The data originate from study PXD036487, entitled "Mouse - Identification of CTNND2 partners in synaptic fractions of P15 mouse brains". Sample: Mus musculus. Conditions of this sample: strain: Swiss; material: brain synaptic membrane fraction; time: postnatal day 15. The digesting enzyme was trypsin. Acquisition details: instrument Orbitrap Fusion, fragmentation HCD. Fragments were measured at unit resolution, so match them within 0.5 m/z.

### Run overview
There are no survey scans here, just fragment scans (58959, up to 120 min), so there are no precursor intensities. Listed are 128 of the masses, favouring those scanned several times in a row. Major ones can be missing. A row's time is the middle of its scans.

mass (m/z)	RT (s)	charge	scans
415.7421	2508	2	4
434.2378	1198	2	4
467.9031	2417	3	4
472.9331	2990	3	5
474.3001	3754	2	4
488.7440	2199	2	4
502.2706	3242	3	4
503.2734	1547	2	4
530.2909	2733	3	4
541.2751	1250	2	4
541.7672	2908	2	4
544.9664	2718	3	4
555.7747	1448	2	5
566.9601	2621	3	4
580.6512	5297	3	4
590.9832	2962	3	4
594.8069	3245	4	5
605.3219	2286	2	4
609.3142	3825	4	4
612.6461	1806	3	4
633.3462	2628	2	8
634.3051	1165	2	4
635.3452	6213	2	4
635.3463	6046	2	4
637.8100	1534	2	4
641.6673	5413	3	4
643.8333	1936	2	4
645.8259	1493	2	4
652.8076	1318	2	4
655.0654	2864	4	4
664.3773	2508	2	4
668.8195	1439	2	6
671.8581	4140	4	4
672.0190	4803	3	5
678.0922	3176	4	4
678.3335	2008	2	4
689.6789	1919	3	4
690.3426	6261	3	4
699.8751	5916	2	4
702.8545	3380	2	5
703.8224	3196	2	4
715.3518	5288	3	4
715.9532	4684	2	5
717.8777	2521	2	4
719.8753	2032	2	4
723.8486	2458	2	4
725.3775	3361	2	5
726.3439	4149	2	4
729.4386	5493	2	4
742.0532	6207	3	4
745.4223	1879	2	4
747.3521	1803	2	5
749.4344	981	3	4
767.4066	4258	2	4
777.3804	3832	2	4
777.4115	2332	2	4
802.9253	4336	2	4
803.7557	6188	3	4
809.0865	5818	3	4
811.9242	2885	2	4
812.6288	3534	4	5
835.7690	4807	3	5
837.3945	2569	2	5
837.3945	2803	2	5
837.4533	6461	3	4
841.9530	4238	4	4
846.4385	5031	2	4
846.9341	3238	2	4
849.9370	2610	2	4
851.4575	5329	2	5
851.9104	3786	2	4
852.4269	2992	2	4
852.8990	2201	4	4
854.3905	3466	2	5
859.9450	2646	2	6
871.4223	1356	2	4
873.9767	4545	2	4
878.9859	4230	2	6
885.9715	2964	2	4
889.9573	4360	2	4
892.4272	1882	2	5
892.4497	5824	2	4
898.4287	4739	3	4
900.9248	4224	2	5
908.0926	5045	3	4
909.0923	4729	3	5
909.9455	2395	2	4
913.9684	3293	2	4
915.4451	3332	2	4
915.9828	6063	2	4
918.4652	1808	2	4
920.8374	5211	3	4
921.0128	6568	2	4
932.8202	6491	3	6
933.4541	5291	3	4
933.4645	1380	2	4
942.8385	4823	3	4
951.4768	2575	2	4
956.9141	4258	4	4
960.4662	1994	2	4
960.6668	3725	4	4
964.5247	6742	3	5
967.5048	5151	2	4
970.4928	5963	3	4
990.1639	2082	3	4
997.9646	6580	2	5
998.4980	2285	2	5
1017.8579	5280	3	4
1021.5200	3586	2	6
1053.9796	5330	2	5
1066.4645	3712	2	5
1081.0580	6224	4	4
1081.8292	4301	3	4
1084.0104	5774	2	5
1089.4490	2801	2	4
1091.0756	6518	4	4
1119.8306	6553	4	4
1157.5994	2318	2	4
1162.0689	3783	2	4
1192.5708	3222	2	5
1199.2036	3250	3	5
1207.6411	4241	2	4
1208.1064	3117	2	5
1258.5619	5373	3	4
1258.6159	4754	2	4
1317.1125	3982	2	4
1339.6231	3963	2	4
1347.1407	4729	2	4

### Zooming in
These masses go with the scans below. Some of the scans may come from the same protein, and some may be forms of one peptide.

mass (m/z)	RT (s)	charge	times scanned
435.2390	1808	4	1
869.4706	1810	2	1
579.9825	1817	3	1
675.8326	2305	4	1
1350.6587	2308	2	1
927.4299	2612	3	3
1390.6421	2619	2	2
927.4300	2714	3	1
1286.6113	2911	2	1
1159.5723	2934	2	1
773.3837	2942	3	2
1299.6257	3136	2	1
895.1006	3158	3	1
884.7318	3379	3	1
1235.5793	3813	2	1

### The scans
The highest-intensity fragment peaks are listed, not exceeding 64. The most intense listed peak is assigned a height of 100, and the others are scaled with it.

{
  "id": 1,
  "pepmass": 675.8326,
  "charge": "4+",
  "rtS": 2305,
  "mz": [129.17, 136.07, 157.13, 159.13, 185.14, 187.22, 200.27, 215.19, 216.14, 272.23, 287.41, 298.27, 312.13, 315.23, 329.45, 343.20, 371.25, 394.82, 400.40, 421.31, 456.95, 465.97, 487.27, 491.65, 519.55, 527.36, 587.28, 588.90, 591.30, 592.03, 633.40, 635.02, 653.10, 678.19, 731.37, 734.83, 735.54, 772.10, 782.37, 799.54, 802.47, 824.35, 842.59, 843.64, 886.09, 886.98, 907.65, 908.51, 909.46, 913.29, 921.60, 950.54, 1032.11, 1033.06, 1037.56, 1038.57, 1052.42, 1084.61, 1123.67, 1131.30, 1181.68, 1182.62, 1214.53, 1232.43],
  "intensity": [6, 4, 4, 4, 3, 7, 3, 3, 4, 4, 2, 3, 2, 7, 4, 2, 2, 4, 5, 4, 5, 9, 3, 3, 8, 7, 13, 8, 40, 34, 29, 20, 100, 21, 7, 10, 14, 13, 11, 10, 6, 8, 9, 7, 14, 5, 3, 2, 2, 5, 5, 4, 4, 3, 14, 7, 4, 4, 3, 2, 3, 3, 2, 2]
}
What each peak is: 487.27 -> y4, 799.54 -> y7, 1084.61 -> y10, 1181.68 -> y11, 635.02 -> y12 2+, 678.19 -> y13 2+, 734.83 -> y14 2+, 842.59 -> y16 2+, 886.09 -> y17 2+, 921.60 -> y18 2+, 653.10 -> y19 3+, 200.27 -> b2, 465.97 -> b9 2+, 1232.43 -> b12, 129.17 -> y1-H2O, 782.37 -> y7-NH3, 312.13 -> b3-NH3, 1214.53 -> b12-H2O, 591.30 -> y17 3+ or y11 2+, 1182.62 -> y11 iso1
Peptide call: QAEDTISNASSQLSSPPTSPQSSPRK, probability 99%
Source protein: Rap guanine nucleotide exchange factor 2 (Rapgef2, Q8CHG7)

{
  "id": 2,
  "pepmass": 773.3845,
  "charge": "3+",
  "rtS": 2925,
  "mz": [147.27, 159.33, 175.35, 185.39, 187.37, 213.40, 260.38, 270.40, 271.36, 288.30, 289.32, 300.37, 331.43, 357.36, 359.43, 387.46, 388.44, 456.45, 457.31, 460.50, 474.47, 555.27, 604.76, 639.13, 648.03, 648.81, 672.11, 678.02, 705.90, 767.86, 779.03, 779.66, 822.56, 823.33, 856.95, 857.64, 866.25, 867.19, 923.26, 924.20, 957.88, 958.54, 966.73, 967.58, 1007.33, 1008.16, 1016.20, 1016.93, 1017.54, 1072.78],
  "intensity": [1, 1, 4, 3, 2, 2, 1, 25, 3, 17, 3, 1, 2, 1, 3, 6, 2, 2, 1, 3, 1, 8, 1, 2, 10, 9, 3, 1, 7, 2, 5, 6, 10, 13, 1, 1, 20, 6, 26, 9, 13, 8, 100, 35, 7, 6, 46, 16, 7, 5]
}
What each peak is: 460.50 -> y3, 555.27 -> y9 2+, 648.03 -> y11 2+, 779.03 -> y13 2+, 822.56 -> y14 2+, 866.25 -> y15 2+, 923.26 -> y16 2+, 966.73 -> y17 2+, 1016.20 -> y18 2+, 387.46 -> b4, 288.30 -> b3 or y4 2+, 957.88 -> y17-H2O 2+ or y17-NH3 2+, 388.44 -> b4 iso1
Peptide call: SSIVSNSSFDSVPVSLHDERR, probability 99%
Source protein: Rap guanine nucleotide exchange factor 2 (Rapgef2, Q8CHG7)

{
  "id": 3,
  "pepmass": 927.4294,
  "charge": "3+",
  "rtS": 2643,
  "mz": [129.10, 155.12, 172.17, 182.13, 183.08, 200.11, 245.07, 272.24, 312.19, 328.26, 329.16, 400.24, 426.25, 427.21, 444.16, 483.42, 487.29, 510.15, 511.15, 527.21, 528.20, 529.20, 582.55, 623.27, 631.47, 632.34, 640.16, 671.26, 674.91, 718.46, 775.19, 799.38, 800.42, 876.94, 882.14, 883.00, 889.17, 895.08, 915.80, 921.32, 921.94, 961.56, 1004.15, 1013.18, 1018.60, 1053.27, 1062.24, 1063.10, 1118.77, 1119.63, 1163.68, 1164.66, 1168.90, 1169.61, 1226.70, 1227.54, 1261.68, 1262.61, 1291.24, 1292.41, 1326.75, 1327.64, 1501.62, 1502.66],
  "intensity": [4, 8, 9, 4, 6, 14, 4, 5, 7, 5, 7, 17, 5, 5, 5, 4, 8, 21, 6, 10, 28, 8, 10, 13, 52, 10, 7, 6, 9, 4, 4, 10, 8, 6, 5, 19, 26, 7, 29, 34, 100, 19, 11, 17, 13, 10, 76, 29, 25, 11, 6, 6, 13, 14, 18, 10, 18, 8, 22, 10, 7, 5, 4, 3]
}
Compared with scan 1, the neutral mass is about 79.97 Da heavier. Recurring here: that scan's b2, y4 and y7. Shifted by that mass, divided by the ion's charge: scan 1's y10 to 1164.66, y11 to 1261.68, y12 2+ to 674.91, y13 2+ to 718.46, y14 2+ to 775.19.
What each peak is: 400.24 -> y3, 487.29 -> y4, 799.38 -> y7, 1164.66 -> y10, 1261.68 -> y11, 631.47 -> y11 2+, 674.91 -> y12 2+, 718.46 -> y13 2+, 775.19 -> y14 2+, 961.56 -> y18 2+, 1018.60 -> y19 2+, 1062.24 -> y20 2+, 1118.77 -> y21 2+, 1168.90 -> y22 2+, 1226.70 -> y23 2+, 1291.24 -> y24 2+, 1326.75 -> y25 2+, 200.11 -> b2, 329.16 -> b3, 444.16 -> b4, 129.10 -> y1-H2O, 1163.68 -> y11-H3PO4, 876.94 -> y17-H3PO4 2+, 1013.18 -> y20-H3PO4 2+, 1053.27 -> y20-H2O 2+, 182.13 -> b2-H2O, 183.08 -> b2-NH3, 312.19 -> b3-NH3, 426.25 -> b4-H2O, 427.21 -> b4-NH3, 528.20 -> b5-NH3, 640.16 -> b6-H2O, 1501.62 -> b15-H2O, 172.17 -> a2, 527.21 -> b5-H2O or y15-H3PO4 3+, 921.32 -> p-H2O 3+, 529.20 -> b5-NH3 iso1, 1262.61 -> y11 iso1
Peptide call: QAEDTISNASSQLSSPPTS(ph)PQSSPRK, probability 90%; else QAEDTISNASSQLSSPPT(ph)SPQSSPRK, probability 5%
The fragments leave the site open.
Source protein: Rap guanine nucleotide exchange factor 2 (Rapgef2, Q8CHG7)

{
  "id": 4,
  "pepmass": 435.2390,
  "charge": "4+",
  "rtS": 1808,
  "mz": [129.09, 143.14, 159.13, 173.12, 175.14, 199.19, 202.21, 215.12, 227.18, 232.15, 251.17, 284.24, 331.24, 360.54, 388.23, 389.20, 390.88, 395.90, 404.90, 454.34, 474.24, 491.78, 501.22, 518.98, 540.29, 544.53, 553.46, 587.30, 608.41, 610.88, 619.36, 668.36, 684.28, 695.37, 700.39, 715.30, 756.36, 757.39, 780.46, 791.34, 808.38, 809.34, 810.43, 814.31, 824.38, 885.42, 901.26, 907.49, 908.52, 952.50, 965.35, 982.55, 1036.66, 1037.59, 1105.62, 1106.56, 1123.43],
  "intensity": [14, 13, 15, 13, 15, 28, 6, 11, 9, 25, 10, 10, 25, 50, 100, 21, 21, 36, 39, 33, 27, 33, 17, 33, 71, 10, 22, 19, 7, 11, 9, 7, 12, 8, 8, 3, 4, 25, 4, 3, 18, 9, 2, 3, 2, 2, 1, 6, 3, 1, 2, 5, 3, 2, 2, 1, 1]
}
What each peak is: 175.14 -> y1, 232.15 -> y2, 331.24 -> y3, 388.23 -> y4, 501.22 -> y5, 251.17 -> y5 2+, 143.14 -> b2 2+, 608.41 -> b5, 695.37 -> b6, 808.38 -> b7, 404.90 -> b7 2+, 907.49 -> b8, 454.34 -> b8 2+, 1036.66 -> b9, 518.98 -> b9 2+, 619.36 -> b11 2+, 215.12 -> y2-NH3, 814.31 -> y8-NH3, 791.34 -> b7-NH3, 1105.62 -> b10-H2O, 553.46 -> b10-H2O 2+, 780.46 -> a7, 389.20 -> y4 iso1, 809.34 -> b7 iso1, 908.52 -> b8 iso1, 1037.59 -> b9 iso1
Peptide call: QRHSVSIVESNLGVGR, probability 99%
Source protein: Rap guanine nucleotide exchange factor 2 (Rapgef2, Q8CHG7)

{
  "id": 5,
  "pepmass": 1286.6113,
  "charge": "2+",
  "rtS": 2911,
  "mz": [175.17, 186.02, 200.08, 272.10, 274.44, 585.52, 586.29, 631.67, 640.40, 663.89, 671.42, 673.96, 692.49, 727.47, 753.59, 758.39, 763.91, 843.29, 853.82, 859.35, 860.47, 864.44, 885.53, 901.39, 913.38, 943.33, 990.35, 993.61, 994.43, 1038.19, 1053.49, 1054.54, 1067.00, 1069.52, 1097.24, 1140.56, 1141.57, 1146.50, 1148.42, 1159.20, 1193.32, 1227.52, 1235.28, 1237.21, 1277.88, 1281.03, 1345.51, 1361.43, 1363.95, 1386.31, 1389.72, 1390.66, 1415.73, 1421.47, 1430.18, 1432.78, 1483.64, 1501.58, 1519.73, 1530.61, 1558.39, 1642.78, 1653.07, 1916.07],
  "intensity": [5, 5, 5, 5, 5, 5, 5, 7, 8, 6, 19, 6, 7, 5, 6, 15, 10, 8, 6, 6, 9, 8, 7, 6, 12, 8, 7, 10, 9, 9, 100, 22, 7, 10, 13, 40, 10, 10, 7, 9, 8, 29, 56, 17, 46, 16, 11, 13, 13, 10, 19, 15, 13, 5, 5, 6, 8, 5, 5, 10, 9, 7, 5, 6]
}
Relative to scan 1, the neutral mass is about 128.09 Da lighter. Shared peaks include that scan's b2. Moved by the same mass: scan 1's y7 to 671.42 (y6 here), y11 to 1053.49 (y10 here).
What each peak is: 175.17 -> y1, 272.10 -> y2, 671.42 -> y6, 758.39 -> y7, 1053.49 -> y10, 1140.56 -> y11, 1227.52 -> y12, 1642.78 -> y16, 200.08 -> b2, 1345.51 -> b13, 1432.78 -> b14, 1519.73 -> b15, 640.40 -> b6-H2O, 727.47 -> b7-H2O, 913.38 -> b9-NH3, 1415.73 -> b14-NH3, 1501.58 -> b15-H2O, 1277.88 -> p-H2O 2+, 1054.54 -> y10 iso1, 1141.57 -> y11 iso1
Peptide call: QAEDTISNASSQLSSPPTSPQSSPR, probability 90%
Source protein: Rap guanine nucleotide exchange factor 2 (Rapgef2, Q8CHG7)

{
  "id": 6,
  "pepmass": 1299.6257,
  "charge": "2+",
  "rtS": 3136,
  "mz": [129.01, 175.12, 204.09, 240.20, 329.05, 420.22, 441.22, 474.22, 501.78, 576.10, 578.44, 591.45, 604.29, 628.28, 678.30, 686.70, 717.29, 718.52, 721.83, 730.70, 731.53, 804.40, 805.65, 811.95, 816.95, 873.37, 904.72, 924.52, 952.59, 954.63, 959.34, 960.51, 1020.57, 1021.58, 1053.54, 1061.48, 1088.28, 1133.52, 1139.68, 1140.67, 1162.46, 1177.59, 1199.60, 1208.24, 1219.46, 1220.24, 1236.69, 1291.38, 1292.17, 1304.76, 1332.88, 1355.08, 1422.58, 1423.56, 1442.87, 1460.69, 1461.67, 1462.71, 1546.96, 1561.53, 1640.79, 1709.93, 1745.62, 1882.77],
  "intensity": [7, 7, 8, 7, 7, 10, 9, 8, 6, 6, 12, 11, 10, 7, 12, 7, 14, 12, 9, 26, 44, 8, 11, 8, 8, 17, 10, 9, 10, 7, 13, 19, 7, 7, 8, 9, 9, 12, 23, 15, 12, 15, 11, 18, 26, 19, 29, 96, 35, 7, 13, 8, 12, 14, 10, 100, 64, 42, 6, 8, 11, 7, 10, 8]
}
What each peak is: 175.12 -> y1, 591.45 -> y5, 678.30 -> y6, 959.34 -> y9, 1422.58 -> y13, 420.22 -> b4, 604.29 -> b6, 717.29 -> b7, 804.40 -> b8, 1061.48 -> b11, 1709.93 -> b17-NH3, 576.10 -> a6, 1291.38 -> p-NH3 2+
Peptide call: KGYALALSGTVDNFSDSGHSEISSR, probability 90%
Source protein: Rap guanine nucleotide exchange factor 2 (Rapgef2, Q8CHG7)

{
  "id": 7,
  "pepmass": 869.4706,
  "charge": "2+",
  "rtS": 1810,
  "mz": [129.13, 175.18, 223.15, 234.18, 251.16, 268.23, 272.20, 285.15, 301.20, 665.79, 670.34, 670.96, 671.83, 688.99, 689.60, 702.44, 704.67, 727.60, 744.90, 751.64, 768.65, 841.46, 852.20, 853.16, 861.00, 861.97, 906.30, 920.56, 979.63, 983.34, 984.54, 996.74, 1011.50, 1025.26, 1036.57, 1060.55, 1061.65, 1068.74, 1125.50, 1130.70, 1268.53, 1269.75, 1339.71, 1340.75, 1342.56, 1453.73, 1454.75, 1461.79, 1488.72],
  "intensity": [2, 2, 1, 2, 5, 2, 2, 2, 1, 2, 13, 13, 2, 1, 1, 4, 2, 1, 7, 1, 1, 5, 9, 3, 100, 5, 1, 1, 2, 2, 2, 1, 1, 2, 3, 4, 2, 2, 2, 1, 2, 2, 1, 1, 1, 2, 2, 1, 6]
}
What each peak is: 175.18 -> y1, 702.44 -> y7, 1453.73 -> y14, 285.15 -> b2, 1036.57 -> b9, 268.23 -> b2-NH3, 1488.72 -> b14-H2O, 744.90 -> b14-H2O 2+, 1454.75 -> y14 iso1
Peptide call: QRHSVSIVESNLGVGR, probability 90%
Source protein: Rap guanine nucleotide exchange factor 2 (Rapgef2, Q8CHG7)

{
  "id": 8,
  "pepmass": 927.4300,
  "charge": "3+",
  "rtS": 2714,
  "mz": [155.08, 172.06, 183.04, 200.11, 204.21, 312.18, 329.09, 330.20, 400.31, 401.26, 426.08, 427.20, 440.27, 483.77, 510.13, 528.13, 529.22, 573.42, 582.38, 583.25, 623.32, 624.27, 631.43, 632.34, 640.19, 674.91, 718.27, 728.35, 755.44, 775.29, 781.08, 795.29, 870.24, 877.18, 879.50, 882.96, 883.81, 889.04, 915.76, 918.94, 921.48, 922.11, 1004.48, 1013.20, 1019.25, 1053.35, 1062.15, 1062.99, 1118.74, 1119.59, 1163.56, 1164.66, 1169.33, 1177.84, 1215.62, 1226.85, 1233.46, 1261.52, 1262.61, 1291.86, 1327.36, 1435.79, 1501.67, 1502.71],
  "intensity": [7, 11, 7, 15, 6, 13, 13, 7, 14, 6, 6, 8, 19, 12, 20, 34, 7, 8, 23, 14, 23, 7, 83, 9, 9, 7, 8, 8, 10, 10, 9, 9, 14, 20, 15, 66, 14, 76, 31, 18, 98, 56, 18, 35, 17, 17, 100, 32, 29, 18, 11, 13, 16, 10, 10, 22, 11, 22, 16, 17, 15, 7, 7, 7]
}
The same precursor as scan 3. A modification may sit on another residue here, which would move the fragments between the two sites. The peaks in common include scan 3's y11 2+, y12 2+, y13 2+, y14 2+, y20 2+, y21 2+, y22 2+ and y23 2+.
What each peak is: 400.31 -> y3, 879.50 -> y7, 440.27 -> y7 2+, 483.77 -> y8 2+, 1164.66 -> y10, 1261.52 -> y11, 631.43 -> y11 2+, 674.91 -> y12 2+, 1435.79 -> y13, 718.27 -> y13 2+, 775.29 -> y14 2+, 1062.15 -> y20 2+, 1118.74 -> y21 2+, 1169.33 -> y22 2+, 1226.85 -> y23 2+, 200.11 -> b2, 329.09 -> b3, 1163.56 -> y11-H3PO4, 582.38 -> y11-H3PO4 2+, 877.18 -> y17-H3PO4 2+, 1013.20 -> y20-H3PO4 2+, 1177.84 -> y23-H3PO4 2+, 183.04 -> b2-NH3, 312.18 -> b3-NH3, 426.08 -> b4-H2O, 427.20 -> b4-NH3, 528.13 -> b5-NH3, 640.19 -> b6-H2O, 728.35 -> b7-NH3, 1215.62 -> b12-NH3, 1501.67 -> b15-H2O, 172.06 -> a2, 921.48 -> p-H2O 3+, 529.22 -> b5-NH3 iso1, 1262.61 -> y11 iso1
Peptide call: QAEDTISNASSQLSSPPTSPQSS(ph)PRK, probability 85%; else QAEDTISNASSQLSSPPTSPQS(ph)SPRK, probability 10%
The fragments leave the site open.
Source protein: Rap guanine nucleotide exchange factor 2 (Rapgef2, Q8CHG7)

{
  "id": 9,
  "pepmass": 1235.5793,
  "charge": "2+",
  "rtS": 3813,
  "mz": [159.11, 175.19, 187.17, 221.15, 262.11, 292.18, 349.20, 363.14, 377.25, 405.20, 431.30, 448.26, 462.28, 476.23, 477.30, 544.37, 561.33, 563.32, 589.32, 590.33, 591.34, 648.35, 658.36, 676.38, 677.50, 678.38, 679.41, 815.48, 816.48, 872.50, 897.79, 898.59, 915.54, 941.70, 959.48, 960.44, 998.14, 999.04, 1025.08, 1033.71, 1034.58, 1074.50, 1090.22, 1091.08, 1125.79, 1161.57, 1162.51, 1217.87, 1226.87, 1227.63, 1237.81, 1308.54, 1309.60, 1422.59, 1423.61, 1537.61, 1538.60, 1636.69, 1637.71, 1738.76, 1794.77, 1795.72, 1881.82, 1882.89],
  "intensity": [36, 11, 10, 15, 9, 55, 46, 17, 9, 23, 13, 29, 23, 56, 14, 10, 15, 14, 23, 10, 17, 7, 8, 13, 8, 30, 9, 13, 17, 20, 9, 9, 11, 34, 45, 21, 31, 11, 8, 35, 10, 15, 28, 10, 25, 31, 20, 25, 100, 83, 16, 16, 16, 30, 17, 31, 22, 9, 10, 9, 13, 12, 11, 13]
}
Compared with scan 6, this peptide measures about 128.09 Da lighter. Recurring here: that scan's y1, y5, y6, y9 and y13. Shifted by that mass: that scan's b4 to 292.18 (b3 here), b6 to 476.23 (b5 here), b7 to 589.32 (b6 here), b8 to 676.38 (b7 here).
What each peak is: 175.19 -> y1, 262.11 -> y2, 349.20 -> y3, 462.28 -> y4, 591.34 -> y5, 678.38 -> y6, 815.48 -> y7, 872.50 -> y8, 959.48 -> y9, 1074.50 -> y10, 1161.57 -> y11, 1308.54 -> y12, 1422.59 -> y13, 1537.61 -> y14, 1636.69 -> y15, 1794.77 -> y17, 1881.82 -> y18, 941.70 -> y18 2+, 998.14 -> y19 2+, 1033.71 -> y20 2+, 1090.22 -> y21 2+, 1125.79 -> y22 2+, 221.15 -> b2, 292.18 -> b3, 405.20 -> b4, 476.23 -> b5, 589.32 -> b6, 676.38 -> b7, 1309.60 -> b13, 658.36 -> b7-H2O, 816.48 -> b9-H2O, 915.54 -> b10-H2O, 1637.71 -> b17-H2O, 377.25 -> a4, 448.26 -> a5, 561.33 -> a6, 648.35 -> a7, 1226.87 -> p-H2O 2+, 477.30 -> b5 iso1, 590.33 -> b6 iso1, 677.50 -> b7 iso1, 679.41 -> y6 iso1, 960.44 -> y9 iso1, 1423.61 -> y13 iso1, 1538.60 -> y14 iso1, 1795.72 -> y17 iso1, 1882.89 -> y18 iso1
Peptide call: GYALALSGTVDNFSDSGHSEISSR, probability 99%
Source protein: Rap guanine nucleotide exchange factor 2 (Rapgef2, Q8CHG7)

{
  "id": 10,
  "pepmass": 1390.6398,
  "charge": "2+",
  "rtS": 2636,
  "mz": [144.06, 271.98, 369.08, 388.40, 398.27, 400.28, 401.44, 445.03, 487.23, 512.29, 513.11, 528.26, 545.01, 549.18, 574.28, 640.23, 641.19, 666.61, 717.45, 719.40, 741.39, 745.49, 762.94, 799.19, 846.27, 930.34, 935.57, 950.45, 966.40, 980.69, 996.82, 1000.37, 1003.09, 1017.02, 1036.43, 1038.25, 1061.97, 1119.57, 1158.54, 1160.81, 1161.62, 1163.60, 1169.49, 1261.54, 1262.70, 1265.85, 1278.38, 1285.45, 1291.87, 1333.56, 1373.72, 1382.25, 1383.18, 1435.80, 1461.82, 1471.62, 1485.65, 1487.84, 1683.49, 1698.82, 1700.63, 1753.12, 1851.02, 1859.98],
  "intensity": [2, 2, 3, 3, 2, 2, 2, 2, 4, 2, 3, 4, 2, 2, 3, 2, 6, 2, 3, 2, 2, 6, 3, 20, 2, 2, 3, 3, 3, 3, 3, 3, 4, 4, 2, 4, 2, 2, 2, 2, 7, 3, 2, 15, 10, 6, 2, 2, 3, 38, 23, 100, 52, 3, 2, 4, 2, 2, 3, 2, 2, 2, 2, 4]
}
Same neutral mass as scan 3, in a different charge state and at about the same time. Shared peaks include that scan's y3, y4, y7, y11 and y20 2+.
What each peak is: 400.28 -> y3, 487.23 -> y4, 574.28 -> y5, 799.19 -> y7, 966.40 -> y8, 1261.54 -> y11, 1435.80 -> y13, 1061.97 -> y20 2+, 745.49 -> b7, 930.34 -> b9, 1163.60 -> y11-H3PO4, 528.26 -> b5-NH3, 640.23 -> b6-H2O, 641.19 -> b6-NH3, 1000.37 -> b10-NH3, 717.45 -> a7, 1262.70 -> y11 iso1
Peptide call: QAEDTISNASSQLSSPPTS(ph)PQSSPRK, probability 95%
Source protein: Rap guanine nucleotide exchange factor 2 (Rapgef2, Q8CHG7)

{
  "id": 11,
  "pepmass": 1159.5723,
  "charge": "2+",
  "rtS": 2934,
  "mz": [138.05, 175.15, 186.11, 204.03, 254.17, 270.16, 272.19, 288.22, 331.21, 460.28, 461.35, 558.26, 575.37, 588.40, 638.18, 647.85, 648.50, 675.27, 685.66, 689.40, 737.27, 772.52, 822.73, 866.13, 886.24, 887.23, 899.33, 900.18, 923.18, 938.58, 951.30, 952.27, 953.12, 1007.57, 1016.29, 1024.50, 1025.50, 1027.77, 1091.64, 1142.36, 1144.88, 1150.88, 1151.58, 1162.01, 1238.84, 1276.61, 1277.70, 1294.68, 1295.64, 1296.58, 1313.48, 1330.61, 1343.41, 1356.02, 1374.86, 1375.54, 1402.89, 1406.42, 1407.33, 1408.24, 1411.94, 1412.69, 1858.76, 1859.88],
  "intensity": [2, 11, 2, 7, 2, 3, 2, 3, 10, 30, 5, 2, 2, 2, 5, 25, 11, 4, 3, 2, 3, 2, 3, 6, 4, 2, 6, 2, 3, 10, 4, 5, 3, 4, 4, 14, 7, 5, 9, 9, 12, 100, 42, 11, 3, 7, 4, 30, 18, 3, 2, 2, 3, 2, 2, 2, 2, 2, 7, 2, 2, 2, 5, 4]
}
The same neutral mass as scan 2, in a different charge state and at about the same time. The peaks in common include that scan's y3, y11 2+, y15 2+ and y16 2+.
What each peak is: 331.21 -> y2, 460.28 -> y3, 575.37 -> y4, 1294.68 -> y11, 647.85 -> y11 2+, 866.13 -> y15 2+, 923.18 -> y16 2+, 288.22 -> b3, 588.40 -> b6, 675.27 -> b7, 1024.50 -> b10, 1858.76 -> b18, 558.26 -> y4-NH3, 1091.64 -> y9-NH3, 1276.61 -> y11-H2O, 270.16 -> b3-H2O, 175.15 -> y1 or b2, 1150.88 -> p-H2O 2+, 461.35 -> y3 iso1, 1025.50 -> b10 iso1, 1295.64 -> y11 iso1, 1859.88 -> b18 iso1
Peptide call: SSIVSNSSFDSVPVSLHDERR, probability 99%
Source protein: Rap guanine nucleotide exchange factor 2 (Rapgef2, Q8CHG7)

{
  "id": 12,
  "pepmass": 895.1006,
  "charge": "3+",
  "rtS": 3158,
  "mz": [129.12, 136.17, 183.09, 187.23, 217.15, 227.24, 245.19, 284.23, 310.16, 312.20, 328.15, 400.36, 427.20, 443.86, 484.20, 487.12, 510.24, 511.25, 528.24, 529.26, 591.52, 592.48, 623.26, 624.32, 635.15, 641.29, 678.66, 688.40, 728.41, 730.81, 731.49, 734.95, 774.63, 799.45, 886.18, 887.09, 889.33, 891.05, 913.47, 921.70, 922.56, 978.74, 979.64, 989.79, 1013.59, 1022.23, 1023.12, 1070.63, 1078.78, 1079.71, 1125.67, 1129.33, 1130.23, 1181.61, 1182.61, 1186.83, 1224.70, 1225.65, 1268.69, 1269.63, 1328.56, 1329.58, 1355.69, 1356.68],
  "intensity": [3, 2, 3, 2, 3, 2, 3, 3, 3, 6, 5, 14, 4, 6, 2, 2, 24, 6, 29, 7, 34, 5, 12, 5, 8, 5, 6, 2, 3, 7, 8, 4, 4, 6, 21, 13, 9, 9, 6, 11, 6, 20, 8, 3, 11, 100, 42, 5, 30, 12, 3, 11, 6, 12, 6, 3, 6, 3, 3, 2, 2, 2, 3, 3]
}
Compared with scan 1, this peptide measures about 17.02 Da lighter. Shared peaks include scan 1's y7, y11, y13 2+, y14 2+, y17 2+ and y18 2+. Moved by the same mass: that scan's b2 to 183.09.
What each peak is: 400.36 -> y3, 799.45 -> y7, 443.86 -> y8 2+, 1181.61 -> y11, 1268.69 -> y12, 1355.69 -> y13, 678.66 -> y13 2+, 734.95 -> y14 2+, 886.18 -> y17 2+, 921.70 -> y18 2+, 978.74 -> y19 2+, 1022.23 -> y20 2+, 1078.78 -> y21 2+, 1129.33 -> y22 2+, 1186.83 -> y23 2+, 183.09 -> b2, 312.20 -> b3, 427.20 -> b4, 528.24 -> b5, 641.29 -> b6, 728.41 -> b7, 913.47 -> b9, 1328.56 -> b13, 129.12 -> y1-H2O, 510.24 -> b5-H2O, 623.26 -> b6-H2O, 284.23 -> a3, 889.33 -> p-H2O 3+, 529.26 -> b5 iso1, 1182.61 -> y11 iso1, 1269.63 -> y12 iso1, 1356.68 -> y13 iso1
Peptide call: (pyro)-QAEDTISNASSQLSSPPTSPQSSPRK, probability 99%
Source protein: Rap guanine nucleotide exchange factor 2 (Rapgef2, Q8CHG7)

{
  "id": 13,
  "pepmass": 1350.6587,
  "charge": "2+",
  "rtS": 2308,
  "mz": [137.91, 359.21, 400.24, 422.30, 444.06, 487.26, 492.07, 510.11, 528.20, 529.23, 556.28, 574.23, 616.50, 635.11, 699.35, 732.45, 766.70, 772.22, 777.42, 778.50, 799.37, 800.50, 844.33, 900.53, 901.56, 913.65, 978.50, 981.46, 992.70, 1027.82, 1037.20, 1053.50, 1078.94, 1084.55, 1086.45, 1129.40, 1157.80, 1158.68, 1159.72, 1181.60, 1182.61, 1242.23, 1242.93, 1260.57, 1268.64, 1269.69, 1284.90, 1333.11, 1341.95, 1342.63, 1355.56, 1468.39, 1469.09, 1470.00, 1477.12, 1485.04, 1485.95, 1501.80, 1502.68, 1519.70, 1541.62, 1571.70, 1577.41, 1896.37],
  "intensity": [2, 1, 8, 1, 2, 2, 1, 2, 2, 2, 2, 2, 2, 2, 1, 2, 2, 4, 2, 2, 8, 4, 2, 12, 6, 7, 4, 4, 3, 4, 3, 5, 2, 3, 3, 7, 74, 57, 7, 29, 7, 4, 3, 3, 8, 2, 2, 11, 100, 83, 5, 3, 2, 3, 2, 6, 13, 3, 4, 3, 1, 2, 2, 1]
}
The same neutral mass as scan 1, at another charge and at about the same time. Recurring here: that scan's y4, y7, y10 and y11.
What each peak is: 400.24 -> y3, 487.26 -> y4, 574.23 -> y5, 799.37 -> y7, 1084.55 -> y10, 1181.60 -> y11, 1268.64 -> y12, 1355.56 -> y13, 978.50 -> y19 2+, 1519.70 -> b15, 556.28 -> y5-H2O, 1242.23 -> y24-H2O 2+, 528.20 -> b5-NH3, 1086.45 -> b11-H2O, 1502.68 -> b15-NH3, 1341.95 -> p-H2O 2+, 1342.63 -> p-NH3 2+, 800.50 -> y7 iso1, 1182.61 -> y11 iso1, 1269.69 -> y12 iso1
Peptide call: QAEDTISNASSQLSSPPTSPQSSPRK, probability 90%
Source protein: Rap guanine nucleotide exchange factor 2 (Rapgef2, Q8CHG7)

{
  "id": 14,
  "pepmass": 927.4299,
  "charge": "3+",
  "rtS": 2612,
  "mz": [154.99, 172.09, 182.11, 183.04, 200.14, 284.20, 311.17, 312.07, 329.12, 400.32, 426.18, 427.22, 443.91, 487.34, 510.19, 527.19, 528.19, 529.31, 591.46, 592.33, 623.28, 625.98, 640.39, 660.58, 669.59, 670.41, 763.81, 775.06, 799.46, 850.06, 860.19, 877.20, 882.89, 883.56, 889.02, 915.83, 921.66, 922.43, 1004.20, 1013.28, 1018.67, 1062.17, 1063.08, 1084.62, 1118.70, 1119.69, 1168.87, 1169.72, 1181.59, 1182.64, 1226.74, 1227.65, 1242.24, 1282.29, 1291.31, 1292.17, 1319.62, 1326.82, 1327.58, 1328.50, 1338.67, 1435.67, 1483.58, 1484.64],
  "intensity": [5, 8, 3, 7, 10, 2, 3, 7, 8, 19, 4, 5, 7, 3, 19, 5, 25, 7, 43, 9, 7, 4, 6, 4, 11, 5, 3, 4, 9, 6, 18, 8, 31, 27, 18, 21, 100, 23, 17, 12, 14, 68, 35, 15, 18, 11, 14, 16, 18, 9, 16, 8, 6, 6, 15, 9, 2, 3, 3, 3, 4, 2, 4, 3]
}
The same precursor as scan 8, but 2 min earlier. A modification may sit on another residue here, which would move the fragments between the two sites. Shared peaks include scan 8's b3, y3, y13, y14 2+, y20 2+, y21 2+, y22 2+ and y23 2+.
What each peak is: 400.32 -> y3, 487.34 -> y4, 799.46 -> y7, 1084.62 -> y10, 1181.59 -> y11, 591.46 -> y11 2+, 1435.67 -> y13, 775.06 -> y14 2+, 882.89 -> y16 2+, 1018.67 -> y19 2+, 1062.17 -> y20 2+, 1118.70 -> y21 2+, 1168.87 -> y22 2+, 1226.74 -> y23 2+, 1291.31 -> y24 2+, 1326.82 -> y25 2+, 200.14 -> b2, 329.12 -> b3, 625.98 -> y12-H3PO4 2+, 669.59 -> y13-H3PO4 2+, 877.20 -> y17-H3PO4 2+, 1013.28 -> y20-H3PO4 2+, 1242.24 -> y24-H3PO4 2+, 1282.29 -> y24-H2O 2+, 182.11 -> b2-H2O, 183.04 -> b2-NH3, 311.17 -> b3-H2O, 312.07 -> b3-NH3, 426.18 -> b4-H2O, 427.22 -> b4-NH3, 528.19 -> b5-NH3, 640.39 -> b6-H2O, 172.09 -> a2, 921.66 -> p-H2O 3+, 529.31 -> b5-NH3 iso1, 1182.64 -> y11 iso1
Peptide call: QAEDTISNASSQLSS(ph)PPTSPQSSPRK, probability 95%; else QAEDTISNASSQLS(ph)SPPTSPQSSPRK, probability 5%
The fragments leave the site open.
Source protein: Rap guanine nucleotide exchange factor 2 (Rapgef2, Q8CHG7)

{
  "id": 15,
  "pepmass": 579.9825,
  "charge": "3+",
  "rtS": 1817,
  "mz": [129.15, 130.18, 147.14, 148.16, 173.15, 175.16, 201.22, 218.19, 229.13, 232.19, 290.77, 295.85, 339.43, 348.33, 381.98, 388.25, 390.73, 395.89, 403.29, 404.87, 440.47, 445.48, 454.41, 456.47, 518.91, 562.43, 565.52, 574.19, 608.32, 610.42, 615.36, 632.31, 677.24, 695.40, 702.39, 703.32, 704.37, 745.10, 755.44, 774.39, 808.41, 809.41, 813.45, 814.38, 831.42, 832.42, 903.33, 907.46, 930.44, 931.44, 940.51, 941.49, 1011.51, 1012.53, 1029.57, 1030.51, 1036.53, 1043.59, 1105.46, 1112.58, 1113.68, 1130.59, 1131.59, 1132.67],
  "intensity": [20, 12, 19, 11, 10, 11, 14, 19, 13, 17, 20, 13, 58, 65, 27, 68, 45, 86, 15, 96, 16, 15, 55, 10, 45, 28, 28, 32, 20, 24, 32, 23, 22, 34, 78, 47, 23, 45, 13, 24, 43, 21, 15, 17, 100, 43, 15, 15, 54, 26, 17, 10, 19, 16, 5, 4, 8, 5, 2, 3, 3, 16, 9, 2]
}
The same neutral mass as scan 7, at another charge and at about the same time. The peaks in common include that scan's b9, y1 and y7.
What each peak is: 175.16 -> y1, 232.19 -> y2, 388.25 -> y4, 615.36 -> y6, 702.39 -> y7, 831.42 -> y8, 930.44 -> y9, 1043.59 -> y10, 1130.59 -> y11, 608.32 -> b5, 695.40 -> b6, 348.33 -> b6 2+, 808.41 -> b7, 404.87 -> b7 2+, 907.46 -> b8, 454.41 -> b8 2+, 1036.53 -> b9, 518.91 -> b9 2+, 562.43 -> b10 2+, 813.45 -> y8-H2O, 814.38 -> y8-NH3, 1112.58 -> y11-H2O, 1113.68 -> y11-NH3, 1105.46 -> b10-H2O, 610.42 -> b11-H2O 2+, 745.10 -> b14-H2O 2+, 574.19 -> p-H2O 3+, 809.41 -> b7 iso1, 832.42 -> y8 iso1, 931.44 -> y9 iso1, 1131.59 -> y11 iso1
Peptide call: QRHSVSIVESNLGVGR, probability 99%
Source protein: Rap guanine nucleotide exchange factor 2 (Rapgef2, Q8CHG7)

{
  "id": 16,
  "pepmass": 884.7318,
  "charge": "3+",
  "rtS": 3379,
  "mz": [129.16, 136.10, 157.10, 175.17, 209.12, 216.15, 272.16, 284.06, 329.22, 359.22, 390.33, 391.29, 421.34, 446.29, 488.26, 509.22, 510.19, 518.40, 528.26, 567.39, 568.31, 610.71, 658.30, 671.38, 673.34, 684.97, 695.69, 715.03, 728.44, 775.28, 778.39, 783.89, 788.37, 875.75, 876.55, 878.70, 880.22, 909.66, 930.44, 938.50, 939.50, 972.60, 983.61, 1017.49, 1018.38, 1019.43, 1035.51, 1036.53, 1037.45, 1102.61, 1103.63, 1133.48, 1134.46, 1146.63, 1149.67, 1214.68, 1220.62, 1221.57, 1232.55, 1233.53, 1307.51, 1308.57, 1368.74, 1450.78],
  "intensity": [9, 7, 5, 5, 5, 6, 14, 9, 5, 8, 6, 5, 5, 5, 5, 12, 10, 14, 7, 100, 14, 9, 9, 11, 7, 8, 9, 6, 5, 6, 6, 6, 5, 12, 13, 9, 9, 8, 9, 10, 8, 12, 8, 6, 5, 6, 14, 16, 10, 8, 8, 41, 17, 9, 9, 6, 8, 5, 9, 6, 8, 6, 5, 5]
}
Against scan 5, the neutral mass is about 79.97 Da heavier. Recurring here: that scan's y1, y2 and y6. Moved by the same mass: scan 5's y10 to 1133.48, y11 to 1220.62, y12 to 1307.51.
What each peak is: 175.17 -> y1, 272.16 -> y2, 359.22 -> y3, 446.29 -> y4, 671.38 -> y6, 1036.53 -> y9, 1133.48 -> y10, 567.39 -> y10 2+, 1220.62 -> y11, 610.71 -> y11 2+, 1307.51 -> y12, 329.22 -> b3, 658.30 -> b6, 930.44 -> b9, 1017.49 -> b10, 509.22 -> b10 2+, 1232.55 -> b12, 673.34 -> b13 2+, 157.10 -> y1-H2O, 421.34 -> y8-H3PO4 2+, 938.50 -> y9-H3PO4, 1019.43 -> y9-NH3, 1035.51 -> y10-H3PO4, 518.40 -> y10-H3PO4 2+, 1450.78 -> y14-H3PO4, 528.26 -> b5-NH3, 878.70 -> p-H2O 3+, 1037.45 -> y9 iso1, 1134.46 -> y10 iso1, 1221.57 -> y11 iso1, 1233.53 -> b12 iso1, 1308.57 -> y12 iso1
Peptide call: QAEDTISNASSQLSSPPTS(ph)PQSSPR, probability 90%; else QAEDTISNASSQLSSPPT(ph)SPQSSPR, probability 10%
The fragments leave the site open.
Source protein: Rap guanine nucleotide exchange factor 2 (Rapgef2, Q8CHG7)

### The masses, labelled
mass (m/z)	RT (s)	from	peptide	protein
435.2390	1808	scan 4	QRHSVSIVESNLGVGR	Rapgef2
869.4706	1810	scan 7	QRHSVSIVESNLGVGR	Rapgef2
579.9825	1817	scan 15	QRHSVSIVESNLGVGR	Rapgef2
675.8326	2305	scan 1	QAEDTISNASSQLSSPPTSPQSSPRK	Rapgef2
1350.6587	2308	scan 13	QAEDTISNASSQLSSPPTSPQSSPRK	Rapgef2
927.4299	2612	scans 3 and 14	QAEDTISNASSQLSS(ph)PPTSPQSSPRK (site uncertain)	Rapgef2
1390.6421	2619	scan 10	QAEDTISNASSQLSSPPTS(ph)PQSSPRK	Rapgef2
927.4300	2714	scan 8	QAEDTISNASSQLSSPPTSPQSS(ph)PRK (site uncertain)	Rapgef2
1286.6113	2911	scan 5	QAEDTISNASSQLSSPPTSPQSSPR	Rapgef2
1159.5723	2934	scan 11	SSIVSNSSFDSVPVSLHDERR	Rapgef2
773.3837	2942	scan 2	SSIVSNSSFDSVPVSLHDERR	Rapgef2
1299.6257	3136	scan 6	KGYALALSGTVDNFSDSGHSEISSR	Rapgef2
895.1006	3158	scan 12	(pyro)-QAEDTISNASSQLSSPPTSPQSSPRK	Rapgef2
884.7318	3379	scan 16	QAEDTISNASSQLSSPPTS(ph)PQSSPR (site uncertain)	Rapgef2
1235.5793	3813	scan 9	GYALALSGTVDNFSDSGHSEISSR	Rapgef2

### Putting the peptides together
- Scans 1, 2, 3, 4, 5, 6, 7, 8, 9, 10, 11, 12, 13, 14, 15 and 16: 6 peptides of Rap guanine nucleotide exchange factor 2 (Rapgef2, Q8CHG7). These scans cover residues 1101-1187 of its 1496 residues.